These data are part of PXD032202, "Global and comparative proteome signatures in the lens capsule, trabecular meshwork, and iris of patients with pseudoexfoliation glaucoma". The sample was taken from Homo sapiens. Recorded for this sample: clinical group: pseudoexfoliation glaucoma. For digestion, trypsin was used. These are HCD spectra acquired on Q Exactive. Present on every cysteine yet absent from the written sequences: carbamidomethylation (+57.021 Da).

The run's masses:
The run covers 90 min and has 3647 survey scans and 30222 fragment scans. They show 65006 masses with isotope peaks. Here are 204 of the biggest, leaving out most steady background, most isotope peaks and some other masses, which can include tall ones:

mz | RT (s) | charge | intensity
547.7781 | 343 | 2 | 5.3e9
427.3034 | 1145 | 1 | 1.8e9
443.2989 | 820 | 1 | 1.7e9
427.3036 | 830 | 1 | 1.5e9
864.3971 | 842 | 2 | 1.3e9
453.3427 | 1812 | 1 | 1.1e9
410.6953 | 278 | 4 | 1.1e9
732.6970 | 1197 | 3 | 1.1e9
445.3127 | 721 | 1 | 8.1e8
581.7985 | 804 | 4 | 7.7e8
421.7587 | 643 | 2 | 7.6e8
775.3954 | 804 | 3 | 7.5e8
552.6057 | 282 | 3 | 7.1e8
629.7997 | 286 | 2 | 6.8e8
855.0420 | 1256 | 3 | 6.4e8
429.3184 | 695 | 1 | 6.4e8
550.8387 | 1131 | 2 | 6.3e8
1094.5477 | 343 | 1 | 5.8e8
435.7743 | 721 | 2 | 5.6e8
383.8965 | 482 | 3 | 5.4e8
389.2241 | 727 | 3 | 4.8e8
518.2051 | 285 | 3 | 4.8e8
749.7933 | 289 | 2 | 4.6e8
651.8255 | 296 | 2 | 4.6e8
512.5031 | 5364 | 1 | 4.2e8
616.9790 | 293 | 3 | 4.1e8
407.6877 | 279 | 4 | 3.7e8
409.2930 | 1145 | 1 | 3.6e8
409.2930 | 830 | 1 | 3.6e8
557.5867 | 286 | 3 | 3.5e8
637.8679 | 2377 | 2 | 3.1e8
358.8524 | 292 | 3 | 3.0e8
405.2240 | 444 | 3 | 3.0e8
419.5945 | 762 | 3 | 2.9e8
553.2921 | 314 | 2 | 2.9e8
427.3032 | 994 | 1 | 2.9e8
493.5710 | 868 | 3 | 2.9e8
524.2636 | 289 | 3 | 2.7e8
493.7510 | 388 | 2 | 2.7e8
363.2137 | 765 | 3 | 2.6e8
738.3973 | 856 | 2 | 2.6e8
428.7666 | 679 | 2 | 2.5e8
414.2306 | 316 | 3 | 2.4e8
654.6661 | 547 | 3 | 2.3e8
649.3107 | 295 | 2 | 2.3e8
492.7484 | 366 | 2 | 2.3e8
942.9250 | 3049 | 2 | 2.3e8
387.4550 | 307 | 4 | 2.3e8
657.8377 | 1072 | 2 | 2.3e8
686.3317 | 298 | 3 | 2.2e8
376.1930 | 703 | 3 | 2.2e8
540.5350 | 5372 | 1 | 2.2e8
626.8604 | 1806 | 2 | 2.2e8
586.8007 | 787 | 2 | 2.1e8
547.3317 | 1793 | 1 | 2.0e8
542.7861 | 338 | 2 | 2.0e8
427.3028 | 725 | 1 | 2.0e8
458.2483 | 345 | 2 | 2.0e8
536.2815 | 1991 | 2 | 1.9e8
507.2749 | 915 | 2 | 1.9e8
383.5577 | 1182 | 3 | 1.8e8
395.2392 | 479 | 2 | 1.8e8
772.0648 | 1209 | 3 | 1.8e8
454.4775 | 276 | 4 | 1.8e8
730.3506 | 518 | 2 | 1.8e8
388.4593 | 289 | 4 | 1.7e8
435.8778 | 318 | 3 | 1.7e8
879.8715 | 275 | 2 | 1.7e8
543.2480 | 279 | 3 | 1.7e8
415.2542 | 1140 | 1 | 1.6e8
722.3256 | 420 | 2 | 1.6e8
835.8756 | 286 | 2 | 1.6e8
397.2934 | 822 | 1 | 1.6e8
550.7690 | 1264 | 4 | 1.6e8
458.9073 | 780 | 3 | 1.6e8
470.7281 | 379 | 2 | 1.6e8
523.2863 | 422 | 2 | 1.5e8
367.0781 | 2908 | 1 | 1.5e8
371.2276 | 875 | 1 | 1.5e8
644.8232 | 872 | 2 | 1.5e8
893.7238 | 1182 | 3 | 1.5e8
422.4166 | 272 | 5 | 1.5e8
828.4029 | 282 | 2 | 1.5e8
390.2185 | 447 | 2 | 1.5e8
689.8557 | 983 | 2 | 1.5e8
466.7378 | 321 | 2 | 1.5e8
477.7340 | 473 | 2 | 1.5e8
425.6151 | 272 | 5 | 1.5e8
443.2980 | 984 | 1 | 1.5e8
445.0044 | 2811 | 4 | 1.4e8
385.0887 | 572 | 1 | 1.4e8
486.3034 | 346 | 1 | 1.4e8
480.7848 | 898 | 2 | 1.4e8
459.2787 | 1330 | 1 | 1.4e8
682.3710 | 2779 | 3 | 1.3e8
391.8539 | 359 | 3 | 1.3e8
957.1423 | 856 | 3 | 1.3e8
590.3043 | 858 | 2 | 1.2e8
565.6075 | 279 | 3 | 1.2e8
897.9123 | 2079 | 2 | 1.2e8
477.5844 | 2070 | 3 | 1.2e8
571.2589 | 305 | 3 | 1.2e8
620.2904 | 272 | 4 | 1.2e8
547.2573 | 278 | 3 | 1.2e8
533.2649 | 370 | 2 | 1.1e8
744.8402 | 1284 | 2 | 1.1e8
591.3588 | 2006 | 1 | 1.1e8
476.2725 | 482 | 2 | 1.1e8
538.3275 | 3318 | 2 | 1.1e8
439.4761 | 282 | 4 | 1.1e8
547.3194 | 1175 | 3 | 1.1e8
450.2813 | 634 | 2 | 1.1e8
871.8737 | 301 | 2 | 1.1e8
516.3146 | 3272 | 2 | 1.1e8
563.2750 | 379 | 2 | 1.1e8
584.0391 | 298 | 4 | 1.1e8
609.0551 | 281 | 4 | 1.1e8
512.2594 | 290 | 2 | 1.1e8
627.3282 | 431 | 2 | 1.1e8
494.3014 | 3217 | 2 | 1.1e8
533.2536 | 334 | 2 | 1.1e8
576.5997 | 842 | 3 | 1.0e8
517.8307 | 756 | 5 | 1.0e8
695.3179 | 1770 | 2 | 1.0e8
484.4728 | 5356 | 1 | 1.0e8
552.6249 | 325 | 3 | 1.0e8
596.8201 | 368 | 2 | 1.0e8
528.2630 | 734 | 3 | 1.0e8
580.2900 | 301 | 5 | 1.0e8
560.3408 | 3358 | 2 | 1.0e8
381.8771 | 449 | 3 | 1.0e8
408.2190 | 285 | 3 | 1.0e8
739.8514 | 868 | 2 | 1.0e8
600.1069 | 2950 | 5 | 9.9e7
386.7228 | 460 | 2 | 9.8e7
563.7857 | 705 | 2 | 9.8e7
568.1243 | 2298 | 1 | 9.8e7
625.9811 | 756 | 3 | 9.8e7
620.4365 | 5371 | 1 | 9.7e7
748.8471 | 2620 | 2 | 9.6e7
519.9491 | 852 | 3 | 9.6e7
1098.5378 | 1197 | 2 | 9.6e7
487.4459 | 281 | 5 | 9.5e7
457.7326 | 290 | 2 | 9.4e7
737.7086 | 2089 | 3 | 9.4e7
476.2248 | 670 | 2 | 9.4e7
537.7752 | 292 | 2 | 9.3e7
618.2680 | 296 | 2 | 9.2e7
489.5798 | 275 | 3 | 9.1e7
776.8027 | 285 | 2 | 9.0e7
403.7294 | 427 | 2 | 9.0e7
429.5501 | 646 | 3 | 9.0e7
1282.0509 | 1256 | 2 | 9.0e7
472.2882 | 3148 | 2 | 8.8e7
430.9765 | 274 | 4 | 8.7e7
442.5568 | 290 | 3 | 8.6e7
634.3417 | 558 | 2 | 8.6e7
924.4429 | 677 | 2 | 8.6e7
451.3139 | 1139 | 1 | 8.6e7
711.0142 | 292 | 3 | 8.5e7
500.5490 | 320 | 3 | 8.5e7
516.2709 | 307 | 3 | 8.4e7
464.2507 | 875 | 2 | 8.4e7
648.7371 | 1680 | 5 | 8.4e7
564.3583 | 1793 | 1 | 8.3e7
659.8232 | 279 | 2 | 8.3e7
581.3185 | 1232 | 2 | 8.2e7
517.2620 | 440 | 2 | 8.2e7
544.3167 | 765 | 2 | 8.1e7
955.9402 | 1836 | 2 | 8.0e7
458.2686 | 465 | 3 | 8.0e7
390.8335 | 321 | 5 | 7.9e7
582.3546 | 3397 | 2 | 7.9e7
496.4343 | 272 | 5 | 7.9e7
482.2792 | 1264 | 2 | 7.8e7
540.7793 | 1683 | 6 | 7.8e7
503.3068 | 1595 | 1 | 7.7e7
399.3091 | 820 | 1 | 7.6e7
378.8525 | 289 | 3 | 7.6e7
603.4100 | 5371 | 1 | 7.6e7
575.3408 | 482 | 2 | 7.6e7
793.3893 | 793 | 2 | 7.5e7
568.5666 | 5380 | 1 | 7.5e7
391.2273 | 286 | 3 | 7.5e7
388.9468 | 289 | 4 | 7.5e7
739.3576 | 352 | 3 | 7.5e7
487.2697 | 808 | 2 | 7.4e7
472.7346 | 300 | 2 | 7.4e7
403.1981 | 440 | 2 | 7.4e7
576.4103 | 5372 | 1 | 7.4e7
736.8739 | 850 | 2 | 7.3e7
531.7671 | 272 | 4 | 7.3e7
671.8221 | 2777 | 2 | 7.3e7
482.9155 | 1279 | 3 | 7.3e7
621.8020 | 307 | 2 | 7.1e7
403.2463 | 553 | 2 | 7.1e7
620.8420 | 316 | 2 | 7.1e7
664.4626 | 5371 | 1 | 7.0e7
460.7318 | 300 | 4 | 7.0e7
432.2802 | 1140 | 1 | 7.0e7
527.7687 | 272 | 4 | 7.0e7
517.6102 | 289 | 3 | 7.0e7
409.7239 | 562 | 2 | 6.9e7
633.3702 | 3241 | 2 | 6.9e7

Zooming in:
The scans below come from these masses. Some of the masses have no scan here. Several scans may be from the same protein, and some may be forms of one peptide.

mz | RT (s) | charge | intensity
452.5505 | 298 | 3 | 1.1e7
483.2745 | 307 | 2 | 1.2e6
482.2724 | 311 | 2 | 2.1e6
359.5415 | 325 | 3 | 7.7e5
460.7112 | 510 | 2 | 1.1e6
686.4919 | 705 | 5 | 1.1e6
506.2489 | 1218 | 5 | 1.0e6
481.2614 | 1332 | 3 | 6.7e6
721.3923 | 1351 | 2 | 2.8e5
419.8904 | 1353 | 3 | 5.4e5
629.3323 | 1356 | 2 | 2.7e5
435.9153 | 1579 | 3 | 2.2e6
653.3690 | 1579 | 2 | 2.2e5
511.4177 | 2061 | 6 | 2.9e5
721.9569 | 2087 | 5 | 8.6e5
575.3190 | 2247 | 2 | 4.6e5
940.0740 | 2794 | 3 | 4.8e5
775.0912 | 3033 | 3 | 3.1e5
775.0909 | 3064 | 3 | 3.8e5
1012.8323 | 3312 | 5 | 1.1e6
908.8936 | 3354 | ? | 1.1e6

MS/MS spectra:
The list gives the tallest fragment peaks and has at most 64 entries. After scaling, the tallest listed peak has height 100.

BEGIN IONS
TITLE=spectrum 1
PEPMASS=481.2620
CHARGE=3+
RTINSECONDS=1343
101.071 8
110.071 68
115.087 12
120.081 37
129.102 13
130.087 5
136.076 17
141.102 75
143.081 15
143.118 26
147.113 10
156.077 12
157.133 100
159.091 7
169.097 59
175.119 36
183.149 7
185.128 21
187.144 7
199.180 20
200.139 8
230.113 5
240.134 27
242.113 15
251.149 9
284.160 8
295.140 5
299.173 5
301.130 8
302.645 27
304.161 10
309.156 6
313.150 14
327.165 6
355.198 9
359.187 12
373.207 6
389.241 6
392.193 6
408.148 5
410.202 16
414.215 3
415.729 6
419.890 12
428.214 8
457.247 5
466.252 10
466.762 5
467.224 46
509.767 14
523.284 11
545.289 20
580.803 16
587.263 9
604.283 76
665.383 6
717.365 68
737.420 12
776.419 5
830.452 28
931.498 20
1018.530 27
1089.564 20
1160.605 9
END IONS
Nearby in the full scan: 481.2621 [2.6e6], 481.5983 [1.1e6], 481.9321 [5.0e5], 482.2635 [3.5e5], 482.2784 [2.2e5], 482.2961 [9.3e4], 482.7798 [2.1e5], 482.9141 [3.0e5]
ID: ALPAASTILHYER 0.90
Peak annotations: 110.071: imm. H, 115.087: internal AA-28, 136.076: imm. Y, 141.102: internal PA-28, 143.081: internal AA, 157.133: a2, 169.097: internal PA, 175.119: y1, 185.128: b2, 230.113: internal AAS, 240.134: internal PAA, 251.149: internal LH, 301.130: internal HY, 302.645: y4^2+, 304.161: y2, 327.165: internal PAAS, 359.187: y5^2+, 373.207: internal ASTI, 414.215: internal LHY, 415.729: y6^2+, 419.890: y11^3+, 428.214: internal PAAST, 457.247: y7-18^2+, 466.252: y7^2+, 467.224: y3, 509.767: y8^2+, 545.289: y9^2+, 580.803: y10^2+, 604.283: y4, 717.365: y5, 830.452: y6, 931.498: y7, 1018.530: y8, 1089.564: y9, 1160.605: y10

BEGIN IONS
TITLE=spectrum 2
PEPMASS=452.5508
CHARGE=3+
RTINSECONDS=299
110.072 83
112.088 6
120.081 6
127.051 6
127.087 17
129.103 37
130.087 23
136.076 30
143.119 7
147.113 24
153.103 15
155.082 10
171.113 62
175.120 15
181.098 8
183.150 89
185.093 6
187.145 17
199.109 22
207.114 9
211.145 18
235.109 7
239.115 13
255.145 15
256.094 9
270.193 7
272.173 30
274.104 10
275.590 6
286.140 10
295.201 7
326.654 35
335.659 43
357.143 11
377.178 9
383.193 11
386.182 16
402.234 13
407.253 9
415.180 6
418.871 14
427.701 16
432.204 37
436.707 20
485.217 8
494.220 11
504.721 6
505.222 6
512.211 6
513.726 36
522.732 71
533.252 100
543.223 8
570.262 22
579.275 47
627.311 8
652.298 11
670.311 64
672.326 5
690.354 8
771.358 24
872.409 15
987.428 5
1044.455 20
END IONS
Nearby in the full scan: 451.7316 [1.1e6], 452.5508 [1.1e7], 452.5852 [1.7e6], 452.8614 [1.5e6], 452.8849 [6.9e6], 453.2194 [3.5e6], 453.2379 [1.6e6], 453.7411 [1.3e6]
ID: TPLGDTTHTCPR 0.99
Peak annotations: 110.072: imm. H, 112.088: imm. R-17, 171.113: a2, 175.120: y1, 181.098: b2-18, 183.150: internal PL-28, 199.109: b2, 211.145: internal PL, 239.115: internal TH, 255.145: y2-17, 256.094: internal GDT-18, 272.173: y2, 274.104: internal GDT, 286.140: internal LGD, 326.654: y5-18^2+, 335.659: y5^2+, 377.178: y6-18^2+, 383.193: internal PLGD, 386.182: y6^2+, 415.180: y3-17, 418.871: y11^3+, 427.701: y7-18^2+, 432.204: y3, 436.707: y7^2+, 485.217: y8-18^2+, 494.220: y8^2+, 513.726: y9-18^2+, 522.732: y9^2+, 533.252: y4, 579.275: y10^2+, 652.298: y5-18, 670.311: y5, 771.358: y6, 872.409: y7, 987.428: y8, 1044.455: y9

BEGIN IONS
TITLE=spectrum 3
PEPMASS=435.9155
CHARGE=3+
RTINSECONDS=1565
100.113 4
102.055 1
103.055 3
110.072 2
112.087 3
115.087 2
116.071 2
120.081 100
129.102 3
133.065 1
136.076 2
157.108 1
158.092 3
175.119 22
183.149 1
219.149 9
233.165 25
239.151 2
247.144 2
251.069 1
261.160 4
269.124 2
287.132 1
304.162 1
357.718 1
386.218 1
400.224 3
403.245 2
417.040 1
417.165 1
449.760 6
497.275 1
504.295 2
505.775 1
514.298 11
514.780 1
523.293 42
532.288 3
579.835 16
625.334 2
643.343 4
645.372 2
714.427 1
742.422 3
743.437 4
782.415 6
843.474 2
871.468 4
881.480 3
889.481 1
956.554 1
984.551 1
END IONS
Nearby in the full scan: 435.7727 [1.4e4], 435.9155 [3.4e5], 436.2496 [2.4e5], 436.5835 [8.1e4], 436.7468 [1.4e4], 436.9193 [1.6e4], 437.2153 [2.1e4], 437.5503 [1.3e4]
ID: FLFVREPLER 0.99
Peak annotations: 102.055: imm. E, 112.087: imm. R-17, 120.081: imm. F, 157.108: y1-18, 158.092: y1-17, 175.119: y1, 219.149: internal FV-28, 233.165: a2, 247.144: internal FV, 261.160: b2, 287.132: y2-17, 304.162: y2, 400.224: y6^2+, 403.245: internal FVR, 449.760: y7^2+, 497.275: y4-17, 514.298: y4, 514.780: y8-17^2+, 523.293: y8^2+, 532.288: internal FVRE, 579.835: y9^2+, 625.334: y5-18, 643.343: y5, 782.415: y6-17, 881.480: y7-17

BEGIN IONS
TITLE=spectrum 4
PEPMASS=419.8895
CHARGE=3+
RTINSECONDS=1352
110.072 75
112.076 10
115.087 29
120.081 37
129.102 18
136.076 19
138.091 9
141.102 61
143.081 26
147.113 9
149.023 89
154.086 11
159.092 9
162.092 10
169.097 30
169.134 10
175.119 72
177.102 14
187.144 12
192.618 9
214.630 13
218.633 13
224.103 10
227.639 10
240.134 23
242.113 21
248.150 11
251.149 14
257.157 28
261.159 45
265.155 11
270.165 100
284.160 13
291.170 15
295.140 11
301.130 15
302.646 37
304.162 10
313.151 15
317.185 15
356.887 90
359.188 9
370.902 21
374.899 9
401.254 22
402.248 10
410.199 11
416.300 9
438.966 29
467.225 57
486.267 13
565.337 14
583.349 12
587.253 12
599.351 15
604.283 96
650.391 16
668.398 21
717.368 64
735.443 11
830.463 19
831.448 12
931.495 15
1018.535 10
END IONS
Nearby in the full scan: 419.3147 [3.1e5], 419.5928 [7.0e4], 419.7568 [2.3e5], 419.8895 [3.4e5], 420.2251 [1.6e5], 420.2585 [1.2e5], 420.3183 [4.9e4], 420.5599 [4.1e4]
Against scan 1, the neutral mass is about 184.12 Da lighter. The peaks in common include scan 1's y2, y3, y4, y4^2+, y5, y5^2+, y7 and y8.
ID: PAASTILHYER 0.99
Peak annotations: 110.072: imm. H, 136.076: imm. Y, 141.102: a2, 169.097: b2, 175.119: y1, 240.134: b3, 302.646: y4^2+, 304.162: y2, 359.188: y5^2+, 410.199: b5-18, 467.225: y3, 587.253: y4-17, 604.283: y4, 717.368: y5, 931.495: y7, 1018.535: y8

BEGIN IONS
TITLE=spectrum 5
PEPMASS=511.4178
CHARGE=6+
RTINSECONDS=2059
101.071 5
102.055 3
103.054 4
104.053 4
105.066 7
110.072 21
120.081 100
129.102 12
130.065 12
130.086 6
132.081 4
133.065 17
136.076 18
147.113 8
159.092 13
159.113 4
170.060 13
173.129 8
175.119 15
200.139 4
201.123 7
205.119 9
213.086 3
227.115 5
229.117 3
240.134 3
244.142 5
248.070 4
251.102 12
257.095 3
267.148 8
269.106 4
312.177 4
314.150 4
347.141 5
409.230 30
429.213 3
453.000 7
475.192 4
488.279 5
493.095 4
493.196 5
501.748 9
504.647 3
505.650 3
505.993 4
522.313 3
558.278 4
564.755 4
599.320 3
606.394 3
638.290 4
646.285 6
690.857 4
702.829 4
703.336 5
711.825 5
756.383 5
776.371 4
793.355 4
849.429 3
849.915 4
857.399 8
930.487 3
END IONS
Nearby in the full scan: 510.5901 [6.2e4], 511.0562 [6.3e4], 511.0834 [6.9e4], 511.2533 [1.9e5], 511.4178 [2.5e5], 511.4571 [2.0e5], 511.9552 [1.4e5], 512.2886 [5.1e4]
ID: SRWQQGNIFSCSVMHEALHNRFTQK selected as M+2 0.90
Peak annotations: 101.071: imm. Q, 102.055: imm. E, 104.053: imm. M, 110.072: imm. H, 120.081: imm. F, 129.102: y1-18, 130.086: y1-17, 147.113: y1, 159.092: imm. W, 227.115: b2-17, 244.142: b2, 429.213: b7^2+, 558.278: b4, 690.857: y11^2+, 756.383: y12^2+, 849.429: y14^2+, 857.399: b7, 930.487: y7

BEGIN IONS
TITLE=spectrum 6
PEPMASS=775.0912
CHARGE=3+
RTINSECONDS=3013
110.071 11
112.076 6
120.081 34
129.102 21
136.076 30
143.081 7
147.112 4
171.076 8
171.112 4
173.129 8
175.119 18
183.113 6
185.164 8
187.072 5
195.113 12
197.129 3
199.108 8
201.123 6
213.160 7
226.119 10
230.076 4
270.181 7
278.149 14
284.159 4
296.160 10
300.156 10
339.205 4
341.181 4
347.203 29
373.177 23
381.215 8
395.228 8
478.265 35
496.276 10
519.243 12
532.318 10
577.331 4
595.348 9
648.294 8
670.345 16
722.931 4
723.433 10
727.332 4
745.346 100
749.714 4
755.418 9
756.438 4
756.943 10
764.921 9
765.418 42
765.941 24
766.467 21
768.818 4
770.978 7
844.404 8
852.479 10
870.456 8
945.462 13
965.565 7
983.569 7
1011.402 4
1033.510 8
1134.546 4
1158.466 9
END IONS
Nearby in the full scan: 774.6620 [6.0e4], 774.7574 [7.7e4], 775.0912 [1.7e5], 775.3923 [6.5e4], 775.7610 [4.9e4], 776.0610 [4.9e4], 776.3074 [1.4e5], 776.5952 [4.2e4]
ID: VLGELTISGLPPTVTVPEGDTAR selected as M+1 0.90
Peak annotations: 175.119: y1, 185.164: a2, 213.160: b2, 270.181: b3, 278.149: internal PPT-18, 296.160: internal PPT, 300.156: internal LGE, 347.203: y3, 373.177: y7^2+, 381.215: b4-18, 395.228: internal PPTV, 496.276: internal PPTVT, 595.348: b6-18, 648.294: y6, 670.345: y13^2+, 727.332: y7-18, 745.346: y7, 852.479: b9-18, 945.462: y9, 965.565: b10-18, 983.569: b10

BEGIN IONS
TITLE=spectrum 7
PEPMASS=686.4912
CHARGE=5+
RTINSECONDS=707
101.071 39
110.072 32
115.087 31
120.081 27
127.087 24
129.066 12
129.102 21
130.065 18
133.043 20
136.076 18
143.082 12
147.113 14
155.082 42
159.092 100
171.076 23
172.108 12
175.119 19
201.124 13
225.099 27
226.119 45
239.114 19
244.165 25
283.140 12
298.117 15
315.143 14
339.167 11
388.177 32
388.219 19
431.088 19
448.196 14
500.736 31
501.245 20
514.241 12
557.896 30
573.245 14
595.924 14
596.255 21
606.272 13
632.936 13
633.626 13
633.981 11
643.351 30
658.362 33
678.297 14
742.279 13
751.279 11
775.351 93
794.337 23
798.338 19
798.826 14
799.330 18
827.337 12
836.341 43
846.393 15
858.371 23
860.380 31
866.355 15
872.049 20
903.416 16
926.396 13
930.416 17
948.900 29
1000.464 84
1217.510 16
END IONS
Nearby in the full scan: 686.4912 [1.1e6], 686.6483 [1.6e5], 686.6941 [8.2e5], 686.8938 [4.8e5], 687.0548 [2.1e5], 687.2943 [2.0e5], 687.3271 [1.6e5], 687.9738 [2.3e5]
ID: HSPHGCCPDGHTASLGPQWQGCPGAPCQQSR selected as M+1 0.80; HSPHGCCPDGHTASLGPQWQ[Deamidated]GCPGAPCQQSR 0.05
The extra dalton could be deamidation or an isotope peak.
Peak annotations (best match): 101.071: imm. Q, 110.072: imm. H, 127.087: internal GP-28, 129.066: internal GA, 133.043: imm. C(cam), 155.082: internal GP, 159.092: imm. W, 175.119: y1, 201.124: internal SL, 225.099: b2, 226.119: internal PQ, 239.114: internal HT, 283.140: internal GPQ, 315.143: internal QW, 388.177: y6^2+, 500.736: y9^2+, 501.245: y4-17, 557.896: b16^3+, 632.936: b18^3+, 678.297: y5, 742.279: b14-18^2+, 751.279: b14^2+, 775.351: y6, 798.826: b15-18^2+, 799.330: b15-18^2+ iso1, 827.337: b16-18^2+, 836.341: b16^2+, 846.393: y7, 903.416: y8, 948.900: b18^2+, 1000.464: y9, 1217.510: y11

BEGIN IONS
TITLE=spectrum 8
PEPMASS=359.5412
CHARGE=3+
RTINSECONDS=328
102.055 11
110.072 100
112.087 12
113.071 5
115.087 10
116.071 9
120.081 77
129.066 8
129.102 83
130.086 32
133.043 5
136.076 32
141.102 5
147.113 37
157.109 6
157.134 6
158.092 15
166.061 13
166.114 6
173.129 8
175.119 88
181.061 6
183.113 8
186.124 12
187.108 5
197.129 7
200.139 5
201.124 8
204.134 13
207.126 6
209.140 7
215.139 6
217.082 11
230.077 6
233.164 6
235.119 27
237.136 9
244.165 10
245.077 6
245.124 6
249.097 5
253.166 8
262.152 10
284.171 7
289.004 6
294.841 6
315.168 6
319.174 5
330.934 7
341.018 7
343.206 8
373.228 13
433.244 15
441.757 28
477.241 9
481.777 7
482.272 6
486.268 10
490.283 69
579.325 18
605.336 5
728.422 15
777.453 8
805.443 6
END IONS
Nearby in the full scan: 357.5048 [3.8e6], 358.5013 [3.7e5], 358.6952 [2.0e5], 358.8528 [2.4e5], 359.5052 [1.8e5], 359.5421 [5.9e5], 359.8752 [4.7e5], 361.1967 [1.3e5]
ID: PPHVRFPAR 0.98
Peak annotations: 110.072: imm. H, 112.087: imm. R-17, 120.081: imm. F, 157.109: y1-18, 158.092: y1-17, 175.119: y1, 207.126: internal PH-28, 209.140: internal HV-28, 235.119: internal PH, 237.136: internal HV, 294.841: y7^3+, 343.206: y3, 373.228: y6^2+, 433.244: y7-17^2+, 441.757: y7^2+, 490.283: y4, 728.422: y6-17

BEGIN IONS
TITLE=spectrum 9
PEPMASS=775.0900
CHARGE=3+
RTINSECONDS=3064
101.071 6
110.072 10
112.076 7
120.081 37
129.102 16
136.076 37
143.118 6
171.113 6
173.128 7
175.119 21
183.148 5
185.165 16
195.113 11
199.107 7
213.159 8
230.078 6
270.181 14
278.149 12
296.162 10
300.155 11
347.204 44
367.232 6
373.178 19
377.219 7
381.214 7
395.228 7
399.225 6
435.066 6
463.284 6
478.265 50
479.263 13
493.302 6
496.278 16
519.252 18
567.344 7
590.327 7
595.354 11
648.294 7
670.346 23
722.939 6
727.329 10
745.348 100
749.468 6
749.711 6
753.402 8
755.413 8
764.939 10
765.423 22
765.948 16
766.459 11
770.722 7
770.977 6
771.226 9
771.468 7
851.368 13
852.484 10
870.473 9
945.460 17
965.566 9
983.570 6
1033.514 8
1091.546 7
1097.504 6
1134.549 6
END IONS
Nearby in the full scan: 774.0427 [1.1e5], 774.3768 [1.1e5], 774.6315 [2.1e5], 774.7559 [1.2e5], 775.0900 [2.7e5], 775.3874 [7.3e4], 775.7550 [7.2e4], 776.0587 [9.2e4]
ID: VLGELTISGLPPTVTVPEGDTAR selected as M+1 0.99
Peak annotations: 143.118: internal LG-28, 171.113: internal LG, 175.119: y1, 185.165: a2, 195.113: internal PP, 199.107: internal PT, 213.159: b2, 270.181: b3, 278.149: internal PPT-18, 296.162: internal PPT, 300.155: internal LGE, 347.204: y3, 373.178: y7^2+, 381.214: b4-18, 395.228: internal PPTV, 399.225: b4, 496.278: internal PPTVT, 519.252: y5, 648.294: y6, 670.346: y13^2+, 745.348: y7, 852.484: b9-18, 945.460: y9, 965.566: b10-18, 983.570: b10

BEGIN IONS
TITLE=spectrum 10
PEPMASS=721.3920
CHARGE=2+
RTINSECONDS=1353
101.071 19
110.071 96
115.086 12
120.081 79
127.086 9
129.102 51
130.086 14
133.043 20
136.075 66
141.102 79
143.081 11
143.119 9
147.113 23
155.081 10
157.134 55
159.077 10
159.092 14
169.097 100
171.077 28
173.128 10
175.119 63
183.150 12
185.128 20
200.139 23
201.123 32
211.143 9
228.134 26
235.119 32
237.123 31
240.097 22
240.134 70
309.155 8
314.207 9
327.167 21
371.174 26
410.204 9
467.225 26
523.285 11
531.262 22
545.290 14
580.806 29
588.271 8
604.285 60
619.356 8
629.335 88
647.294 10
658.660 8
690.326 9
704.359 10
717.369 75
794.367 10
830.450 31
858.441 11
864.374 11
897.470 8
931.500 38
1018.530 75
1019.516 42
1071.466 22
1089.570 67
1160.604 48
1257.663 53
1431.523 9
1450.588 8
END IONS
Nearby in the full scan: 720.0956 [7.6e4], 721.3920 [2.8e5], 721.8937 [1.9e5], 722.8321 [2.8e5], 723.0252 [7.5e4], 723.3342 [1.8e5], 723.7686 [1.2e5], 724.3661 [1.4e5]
The same neutral mass as scan 1, in a different charge state and at about the same time. Shared peaks include that scan's y5, y6, y7, y8, y9, y9^2+, y10 and y10^2+.
ID: ALPAASTILHYER 0.99
Peak annotations: 110.071: imm. H, 115.086: internal AA-28, 136.075: imm. Y, 141.102: internal PA-28, 143.081: internal AA, 157.134: a2, 159.077: internal AS, 169.097: internal PA, 175.119: y1, 183.150: internal LP-28, 185.128: b2, 211.143: internal LP, 240.134: internal PAA, 327.167: internal PAAS, 467.225: y3, 545.290: y9^2+, 580.806: y10^2+, 604.285: y4, 629.335: y11^2+, 717.369: y5, 830.450: y6, 931.500: y7, 1018.530: y8, 1089.570: y9, 1160.604: y10, 1257.663: y11

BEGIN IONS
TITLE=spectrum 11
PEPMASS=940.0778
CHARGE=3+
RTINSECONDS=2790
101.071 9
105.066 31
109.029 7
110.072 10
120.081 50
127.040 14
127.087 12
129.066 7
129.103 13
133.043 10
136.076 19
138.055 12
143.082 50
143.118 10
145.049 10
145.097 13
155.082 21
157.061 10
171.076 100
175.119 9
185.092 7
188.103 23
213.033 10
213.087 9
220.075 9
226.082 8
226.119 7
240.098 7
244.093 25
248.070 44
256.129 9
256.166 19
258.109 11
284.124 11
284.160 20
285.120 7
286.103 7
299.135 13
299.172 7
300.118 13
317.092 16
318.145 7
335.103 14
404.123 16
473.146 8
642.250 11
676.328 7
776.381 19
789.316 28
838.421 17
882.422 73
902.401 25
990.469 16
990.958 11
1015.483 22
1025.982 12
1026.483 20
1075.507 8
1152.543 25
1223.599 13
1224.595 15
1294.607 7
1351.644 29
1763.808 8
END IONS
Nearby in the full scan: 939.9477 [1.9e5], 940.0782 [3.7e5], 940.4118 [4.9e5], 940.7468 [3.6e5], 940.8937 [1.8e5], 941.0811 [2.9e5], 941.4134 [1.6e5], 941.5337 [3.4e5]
ID: SCSSSCVATDPDSIGAAHLIFCCFR 0.99
Peak annotations: 101.071: internal GA-28, 110.072: imm. H, 120.081: imm. F, 129.066: internal GA, 133.043: imm. C(cam), 143.082: internal AA, 175.119: y1, 185.092: internal DP-28, 213.087: internal DP, 220.075: a2, 248.070: b2, 300.118: internal PDS, 317.092: b3-18, 335.103: b3, 404.123: b4-18, 642.250: y4, 676.328: y11^2+, 776.381: y13^2+, 789.316: y5, 882.422: y15^2+, 902.401: y6, 990.469: y17^2+, 1015.483: y7, 1025.982: y18^2+, 1026.483: y18^2+ iso1, 1075.507: y19^2+, 1152.543: y8, 1223.599: y9, 1224.595: y9 iso1, 1294.607: y10, 1351.644: y11

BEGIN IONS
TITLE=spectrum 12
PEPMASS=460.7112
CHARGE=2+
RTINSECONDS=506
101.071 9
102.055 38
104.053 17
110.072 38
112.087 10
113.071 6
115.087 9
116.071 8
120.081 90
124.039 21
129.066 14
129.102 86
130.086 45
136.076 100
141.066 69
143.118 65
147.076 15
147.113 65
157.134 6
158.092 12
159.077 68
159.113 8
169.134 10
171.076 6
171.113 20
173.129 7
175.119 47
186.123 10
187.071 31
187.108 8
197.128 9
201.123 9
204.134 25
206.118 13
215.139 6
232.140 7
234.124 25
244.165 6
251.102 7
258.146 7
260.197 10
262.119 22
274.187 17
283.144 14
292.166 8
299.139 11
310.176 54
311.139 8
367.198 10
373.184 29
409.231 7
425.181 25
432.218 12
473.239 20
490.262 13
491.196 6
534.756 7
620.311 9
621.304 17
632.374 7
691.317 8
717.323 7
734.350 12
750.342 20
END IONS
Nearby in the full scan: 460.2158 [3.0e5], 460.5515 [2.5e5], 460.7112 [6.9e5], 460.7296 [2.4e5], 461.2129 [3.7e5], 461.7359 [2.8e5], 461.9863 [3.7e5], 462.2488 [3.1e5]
ID: GENFYYK 0.98
Peak annotations: 102.055: imm. E, 120.081: imm. F, 129.102: y1-18, 130.086: y1-17, 136.076: imm. Y, 147.113: y1, 159.077: a2, 187.071: b2, 292.166: y2-18, 310.176: y2, 425.181: internal NFY, 473.239: y3, 620.311: y4, 717.323: y5-17, 734.350: y5

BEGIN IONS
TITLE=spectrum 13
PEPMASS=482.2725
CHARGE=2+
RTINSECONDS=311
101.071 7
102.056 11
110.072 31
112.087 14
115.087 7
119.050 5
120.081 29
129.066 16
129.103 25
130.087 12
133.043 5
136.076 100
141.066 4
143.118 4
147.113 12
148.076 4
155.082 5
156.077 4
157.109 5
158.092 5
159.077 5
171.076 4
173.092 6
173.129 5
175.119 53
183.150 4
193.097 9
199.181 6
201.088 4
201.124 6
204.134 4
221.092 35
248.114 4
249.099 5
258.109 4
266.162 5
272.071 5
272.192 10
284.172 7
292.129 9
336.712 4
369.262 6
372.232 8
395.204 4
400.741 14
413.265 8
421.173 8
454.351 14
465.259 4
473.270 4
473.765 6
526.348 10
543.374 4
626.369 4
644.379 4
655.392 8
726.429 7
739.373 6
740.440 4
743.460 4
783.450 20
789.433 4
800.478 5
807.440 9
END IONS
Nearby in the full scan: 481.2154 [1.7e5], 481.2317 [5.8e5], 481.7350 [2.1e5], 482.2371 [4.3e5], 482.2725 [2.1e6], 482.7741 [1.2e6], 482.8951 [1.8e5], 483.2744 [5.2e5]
ID: YGAEIVRR 0.99
Peak annotations: 101.071: internal GA-28, 102.056: imm. E, 112.087: imm. R-17, 129.066: internal GA, 136.076: imm. Y, 157.109: y1-18, 158.092: y1-17, 173.092: internal AE-28, 175.119: y1, 193.097: a2, 201.088: internal AE, 221.092: b2, 258.109: internal GAE, 272.192: y4^2+, 292.129: b3, 336.712: y5^2+, 369.262: internal IVR, 372.232: y6^2+, 400.741: y7^2+, 413.265: y3-17, 421.173: b4, 473.270: precursor-18^2+, 473.765: precursor-17^2+, 526.348: y4-17, 543.374: y4, 655.392: y5-17, 726.429: y6-17, 743.460: y6, 783.450: y7-17, 789.433: b7, 800.478: y7

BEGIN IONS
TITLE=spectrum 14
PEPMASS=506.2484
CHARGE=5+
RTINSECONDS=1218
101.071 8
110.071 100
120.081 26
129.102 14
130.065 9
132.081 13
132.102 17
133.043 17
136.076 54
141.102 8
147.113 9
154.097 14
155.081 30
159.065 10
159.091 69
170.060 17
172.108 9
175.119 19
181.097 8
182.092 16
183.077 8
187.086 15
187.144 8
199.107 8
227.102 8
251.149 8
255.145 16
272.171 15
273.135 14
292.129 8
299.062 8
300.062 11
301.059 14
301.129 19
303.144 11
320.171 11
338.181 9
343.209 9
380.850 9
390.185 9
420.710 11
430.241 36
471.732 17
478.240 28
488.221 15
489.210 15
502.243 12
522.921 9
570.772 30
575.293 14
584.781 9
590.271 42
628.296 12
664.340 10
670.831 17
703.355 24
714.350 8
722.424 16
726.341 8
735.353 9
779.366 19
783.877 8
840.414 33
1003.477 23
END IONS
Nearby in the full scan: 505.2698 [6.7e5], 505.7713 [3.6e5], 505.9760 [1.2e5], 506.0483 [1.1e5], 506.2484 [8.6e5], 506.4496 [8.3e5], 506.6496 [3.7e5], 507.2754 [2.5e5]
ID: QAWYRPASPESLHYHLCSAPR selected as M+1 0.99
Peak annotations: 101.071: a1, 110.071: imm. H, 133.043: imm. C(cam), 136.076: imm. Y, 159.091: imm. W, 172.108: y3^2+, 175.119: y1, 182.092: b2-18, 183.077: b2-17, 199.107: internal PE-28, 227.102: internal PE, 251.149: internal LH, 255.145: y2-17, 272.171: y2, 273.135: internal HY-28, 301.129: internal HY, 320.171: internal YR, 338.181: internal SLH, 343.209: y3, 380.850: y9^3+, 420.710: y7^2+, 430.241: y4, 471.732: b8-18^2+, 502.243: y8^2+, 522.921: y13^3+, 570.772: y9^2+, 584.781: b10-18^2+, 590.271: y5, 628.296: b11-18^2+, 670.831: y11^2+, 703.355: y6, 714.350: y18^3+, 726.341: y12-18^2+, 735.353: y12^2+, 783.877: y13^2+, 840.414: y7, 1003.477: y8

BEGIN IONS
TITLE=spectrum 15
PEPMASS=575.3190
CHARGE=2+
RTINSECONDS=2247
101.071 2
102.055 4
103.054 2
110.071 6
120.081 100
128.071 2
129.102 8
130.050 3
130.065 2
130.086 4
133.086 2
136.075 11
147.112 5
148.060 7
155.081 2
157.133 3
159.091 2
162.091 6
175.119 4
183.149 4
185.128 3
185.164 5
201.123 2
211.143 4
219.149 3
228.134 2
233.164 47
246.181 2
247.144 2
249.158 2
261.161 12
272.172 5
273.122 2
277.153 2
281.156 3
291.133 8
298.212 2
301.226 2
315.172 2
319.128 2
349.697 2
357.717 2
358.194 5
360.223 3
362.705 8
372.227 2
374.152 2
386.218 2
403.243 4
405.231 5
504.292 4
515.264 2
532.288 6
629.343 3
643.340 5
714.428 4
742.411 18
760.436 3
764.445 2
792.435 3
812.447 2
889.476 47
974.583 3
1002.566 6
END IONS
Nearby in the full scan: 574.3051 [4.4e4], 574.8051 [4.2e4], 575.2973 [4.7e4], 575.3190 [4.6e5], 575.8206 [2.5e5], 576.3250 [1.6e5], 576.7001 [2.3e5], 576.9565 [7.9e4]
Relative to scan 3, the neutral mass is about 156.10 Da lighter. Recurring here: scan 3's b2. Shifted by that mass: that scan's y2 to 148.060 (y1 here), y4 to 358.194 (y3 here).
ID: FLFVREPLE 0.98
Peak annotations: 102.055: imm. E, 120.081: imm. F, 130.050: y1-18, 148.060: y1, 183.149: internal PL-28, 211.143: internal PL, 219.149: internal FV-28, 233.164: a2, 247.144: internal FV, 261.161: b2, 358.194: y3, 362.705: y6-18^2+, 403.243: internal FVR, 532.288: internal FVRE, 643.340: y5, 742.411: y6, 764.445: a6, 792.435: b6, 889.476: b7, 974.583: a8, 1002.566: b8

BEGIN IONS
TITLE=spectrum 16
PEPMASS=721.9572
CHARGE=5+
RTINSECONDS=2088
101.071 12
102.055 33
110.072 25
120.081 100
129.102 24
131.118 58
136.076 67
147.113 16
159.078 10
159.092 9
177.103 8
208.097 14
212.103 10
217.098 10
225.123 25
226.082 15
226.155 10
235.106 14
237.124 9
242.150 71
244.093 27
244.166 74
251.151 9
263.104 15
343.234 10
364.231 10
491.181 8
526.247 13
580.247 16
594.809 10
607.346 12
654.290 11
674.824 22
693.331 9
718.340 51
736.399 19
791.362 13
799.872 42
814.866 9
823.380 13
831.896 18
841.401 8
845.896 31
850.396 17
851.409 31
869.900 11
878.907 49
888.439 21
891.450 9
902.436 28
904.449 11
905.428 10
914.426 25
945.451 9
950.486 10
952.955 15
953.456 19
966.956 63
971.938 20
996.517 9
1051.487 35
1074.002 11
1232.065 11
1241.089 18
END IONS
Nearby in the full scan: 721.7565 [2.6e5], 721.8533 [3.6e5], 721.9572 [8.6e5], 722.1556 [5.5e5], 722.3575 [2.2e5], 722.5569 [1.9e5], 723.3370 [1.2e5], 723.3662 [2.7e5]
ID: LQFDGSLIIHPLQAEDAGTYSCGSTRPGRDSQK selected as M+1 0.90
Peak annotations: 101.071: imm. Q, 102.055: imm. E, 110.072: imm. H, 120.081: imm. F, 129.102: y1-18, 136.076: imm. Y, 147.113: y1, 159.078: internal GT, 225.123: b2-17, 235.106: internal FD-28, 242.150: b2, 244.093: internal DAG, 251.151: internal IH, 263.104: internal FD, 594.809: y11^2+, 674.824: y12^2+, 718.340: y13^2+, 791.362: y14-17^2+, 799.872: y14^2+, 850.396: y15^2+, 869.900: y16-18^2+, 878.907: y16^2+, 905.428: y17-18^2+, 914.426: y17^2+, 971.938: y18^2+, 1232.065: y23-18^2+

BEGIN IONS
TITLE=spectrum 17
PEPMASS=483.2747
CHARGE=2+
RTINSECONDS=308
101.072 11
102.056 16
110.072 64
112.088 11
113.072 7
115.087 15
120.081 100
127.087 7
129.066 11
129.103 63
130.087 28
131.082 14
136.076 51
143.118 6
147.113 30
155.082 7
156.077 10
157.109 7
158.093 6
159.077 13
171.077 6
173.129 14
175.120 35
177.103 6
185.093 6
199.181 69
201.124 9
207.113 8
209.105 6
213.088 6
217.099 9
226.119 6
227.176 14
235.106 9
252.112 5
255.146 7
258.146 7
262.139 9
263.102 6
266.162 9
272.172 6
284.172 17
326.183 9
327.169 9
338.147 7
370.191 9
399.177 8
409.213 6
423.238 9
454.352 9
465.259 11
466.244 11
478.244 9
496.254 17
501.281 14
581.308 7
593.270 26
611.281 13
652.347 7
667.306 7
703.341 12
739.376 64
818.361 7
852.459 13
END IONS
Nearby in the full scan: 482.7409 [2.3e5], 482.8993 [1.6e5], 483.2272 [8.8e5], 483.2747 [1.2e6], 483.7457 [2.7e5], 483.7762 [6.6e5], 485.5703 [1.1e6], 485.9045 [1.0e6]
ID: LLSAYRN[Deamidated]K 0.99
Peak annotations: 112.088: imm. R-17, 129.103: y1-18, 130.087: y1-17, 136.076: imm. Y, 147.113: y1, 199.181: a2, 227.176: b2, 262.139: y2, 370.191: y6^2+, 478.244: internal SAYR, 581.308: y4, 652.347: y5, 739.376: y6, 852.459: y7

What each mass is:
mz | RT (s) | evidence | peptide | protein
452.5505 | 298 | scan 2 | TPLGDTTHTCPR | IGHG3
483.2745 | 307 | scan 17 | LLSAYRN[Deamidated]K | CHST14
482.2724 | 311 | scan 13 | YGAEIVRR | CHST14
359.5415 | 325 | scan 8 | PPHVRFPAR | CHST14
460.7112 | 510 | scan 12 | GENFYYK | PAPLN
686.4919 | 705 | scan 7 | HSPHGCCPDGHTASLGPQWQGCPGAPCQQSR selected as M+1 (uncertain) | PAPLN
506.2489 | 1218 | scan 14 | QAWYRPASPESLHYHLCSAPR selected as M+1 | CHST14
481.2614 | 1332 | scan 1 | ALPAASTILHYER | PAPLN
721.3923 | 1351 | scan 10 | ALPAASTILHYER | PAPLN
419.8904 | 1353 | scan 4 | PAASTILHYER | PAPLN
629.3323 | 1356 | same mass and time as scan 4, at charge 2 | PAASTILHYER | PAPLN
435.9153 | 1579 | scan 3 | FLFVREPLER | CHST14
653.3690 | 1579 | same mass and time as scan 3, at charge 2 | FLFVREPLER | CHST14
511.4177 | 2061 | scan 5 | SRWQQGNIFSCSVMHEALHNRFTQK selected as M+2 | IGHG3
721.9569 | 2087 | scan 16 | LQFDGSLIIHPLQAEDAGTYSCGSTRPGRDSQK selected as M+1 | PAPLN
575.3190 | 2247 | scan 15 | FLFVREPLE | CHST14
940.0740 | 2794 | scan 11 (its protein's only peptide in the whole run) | SCSSSCVATDPDSIGAAHLIFCCFR | SLURP1 (rests on one peptide)
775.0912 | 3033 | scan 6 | VLGELTISGLPPTVTVPEGDTAR selected as M+1 | PAPLN
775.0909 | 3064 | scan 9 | VLGELTISGLPPTVTVPEGDTAR selected as M+1 | PAPLN
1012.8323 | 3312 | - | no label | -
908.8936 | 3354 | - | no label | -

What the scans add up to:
- Scans 1, 4, 6, 7, 9, 10, 12 and 16: 6 peptides of Papilin (PAPLN, O95428). These scans cover residues 124-130, 245-257, 632-662, 957-989 and 1129-1151 of its 1278 residues.
- Scans 2 and 5: 2 peptides of Immunoglobulin heavy constant gamma 3 (IGHG3, P01860). These scans cover residues 102-113 and 345-369 of its 446 residues.
- Scans 3, 8, 13, 14, 15 and 17: 6 peptides of Carbohydrate sulfotransferase 14 (CHST14, Q8NCH0). These scans cover residues 209-226, 237-244 and 316-345 of its 376 residues.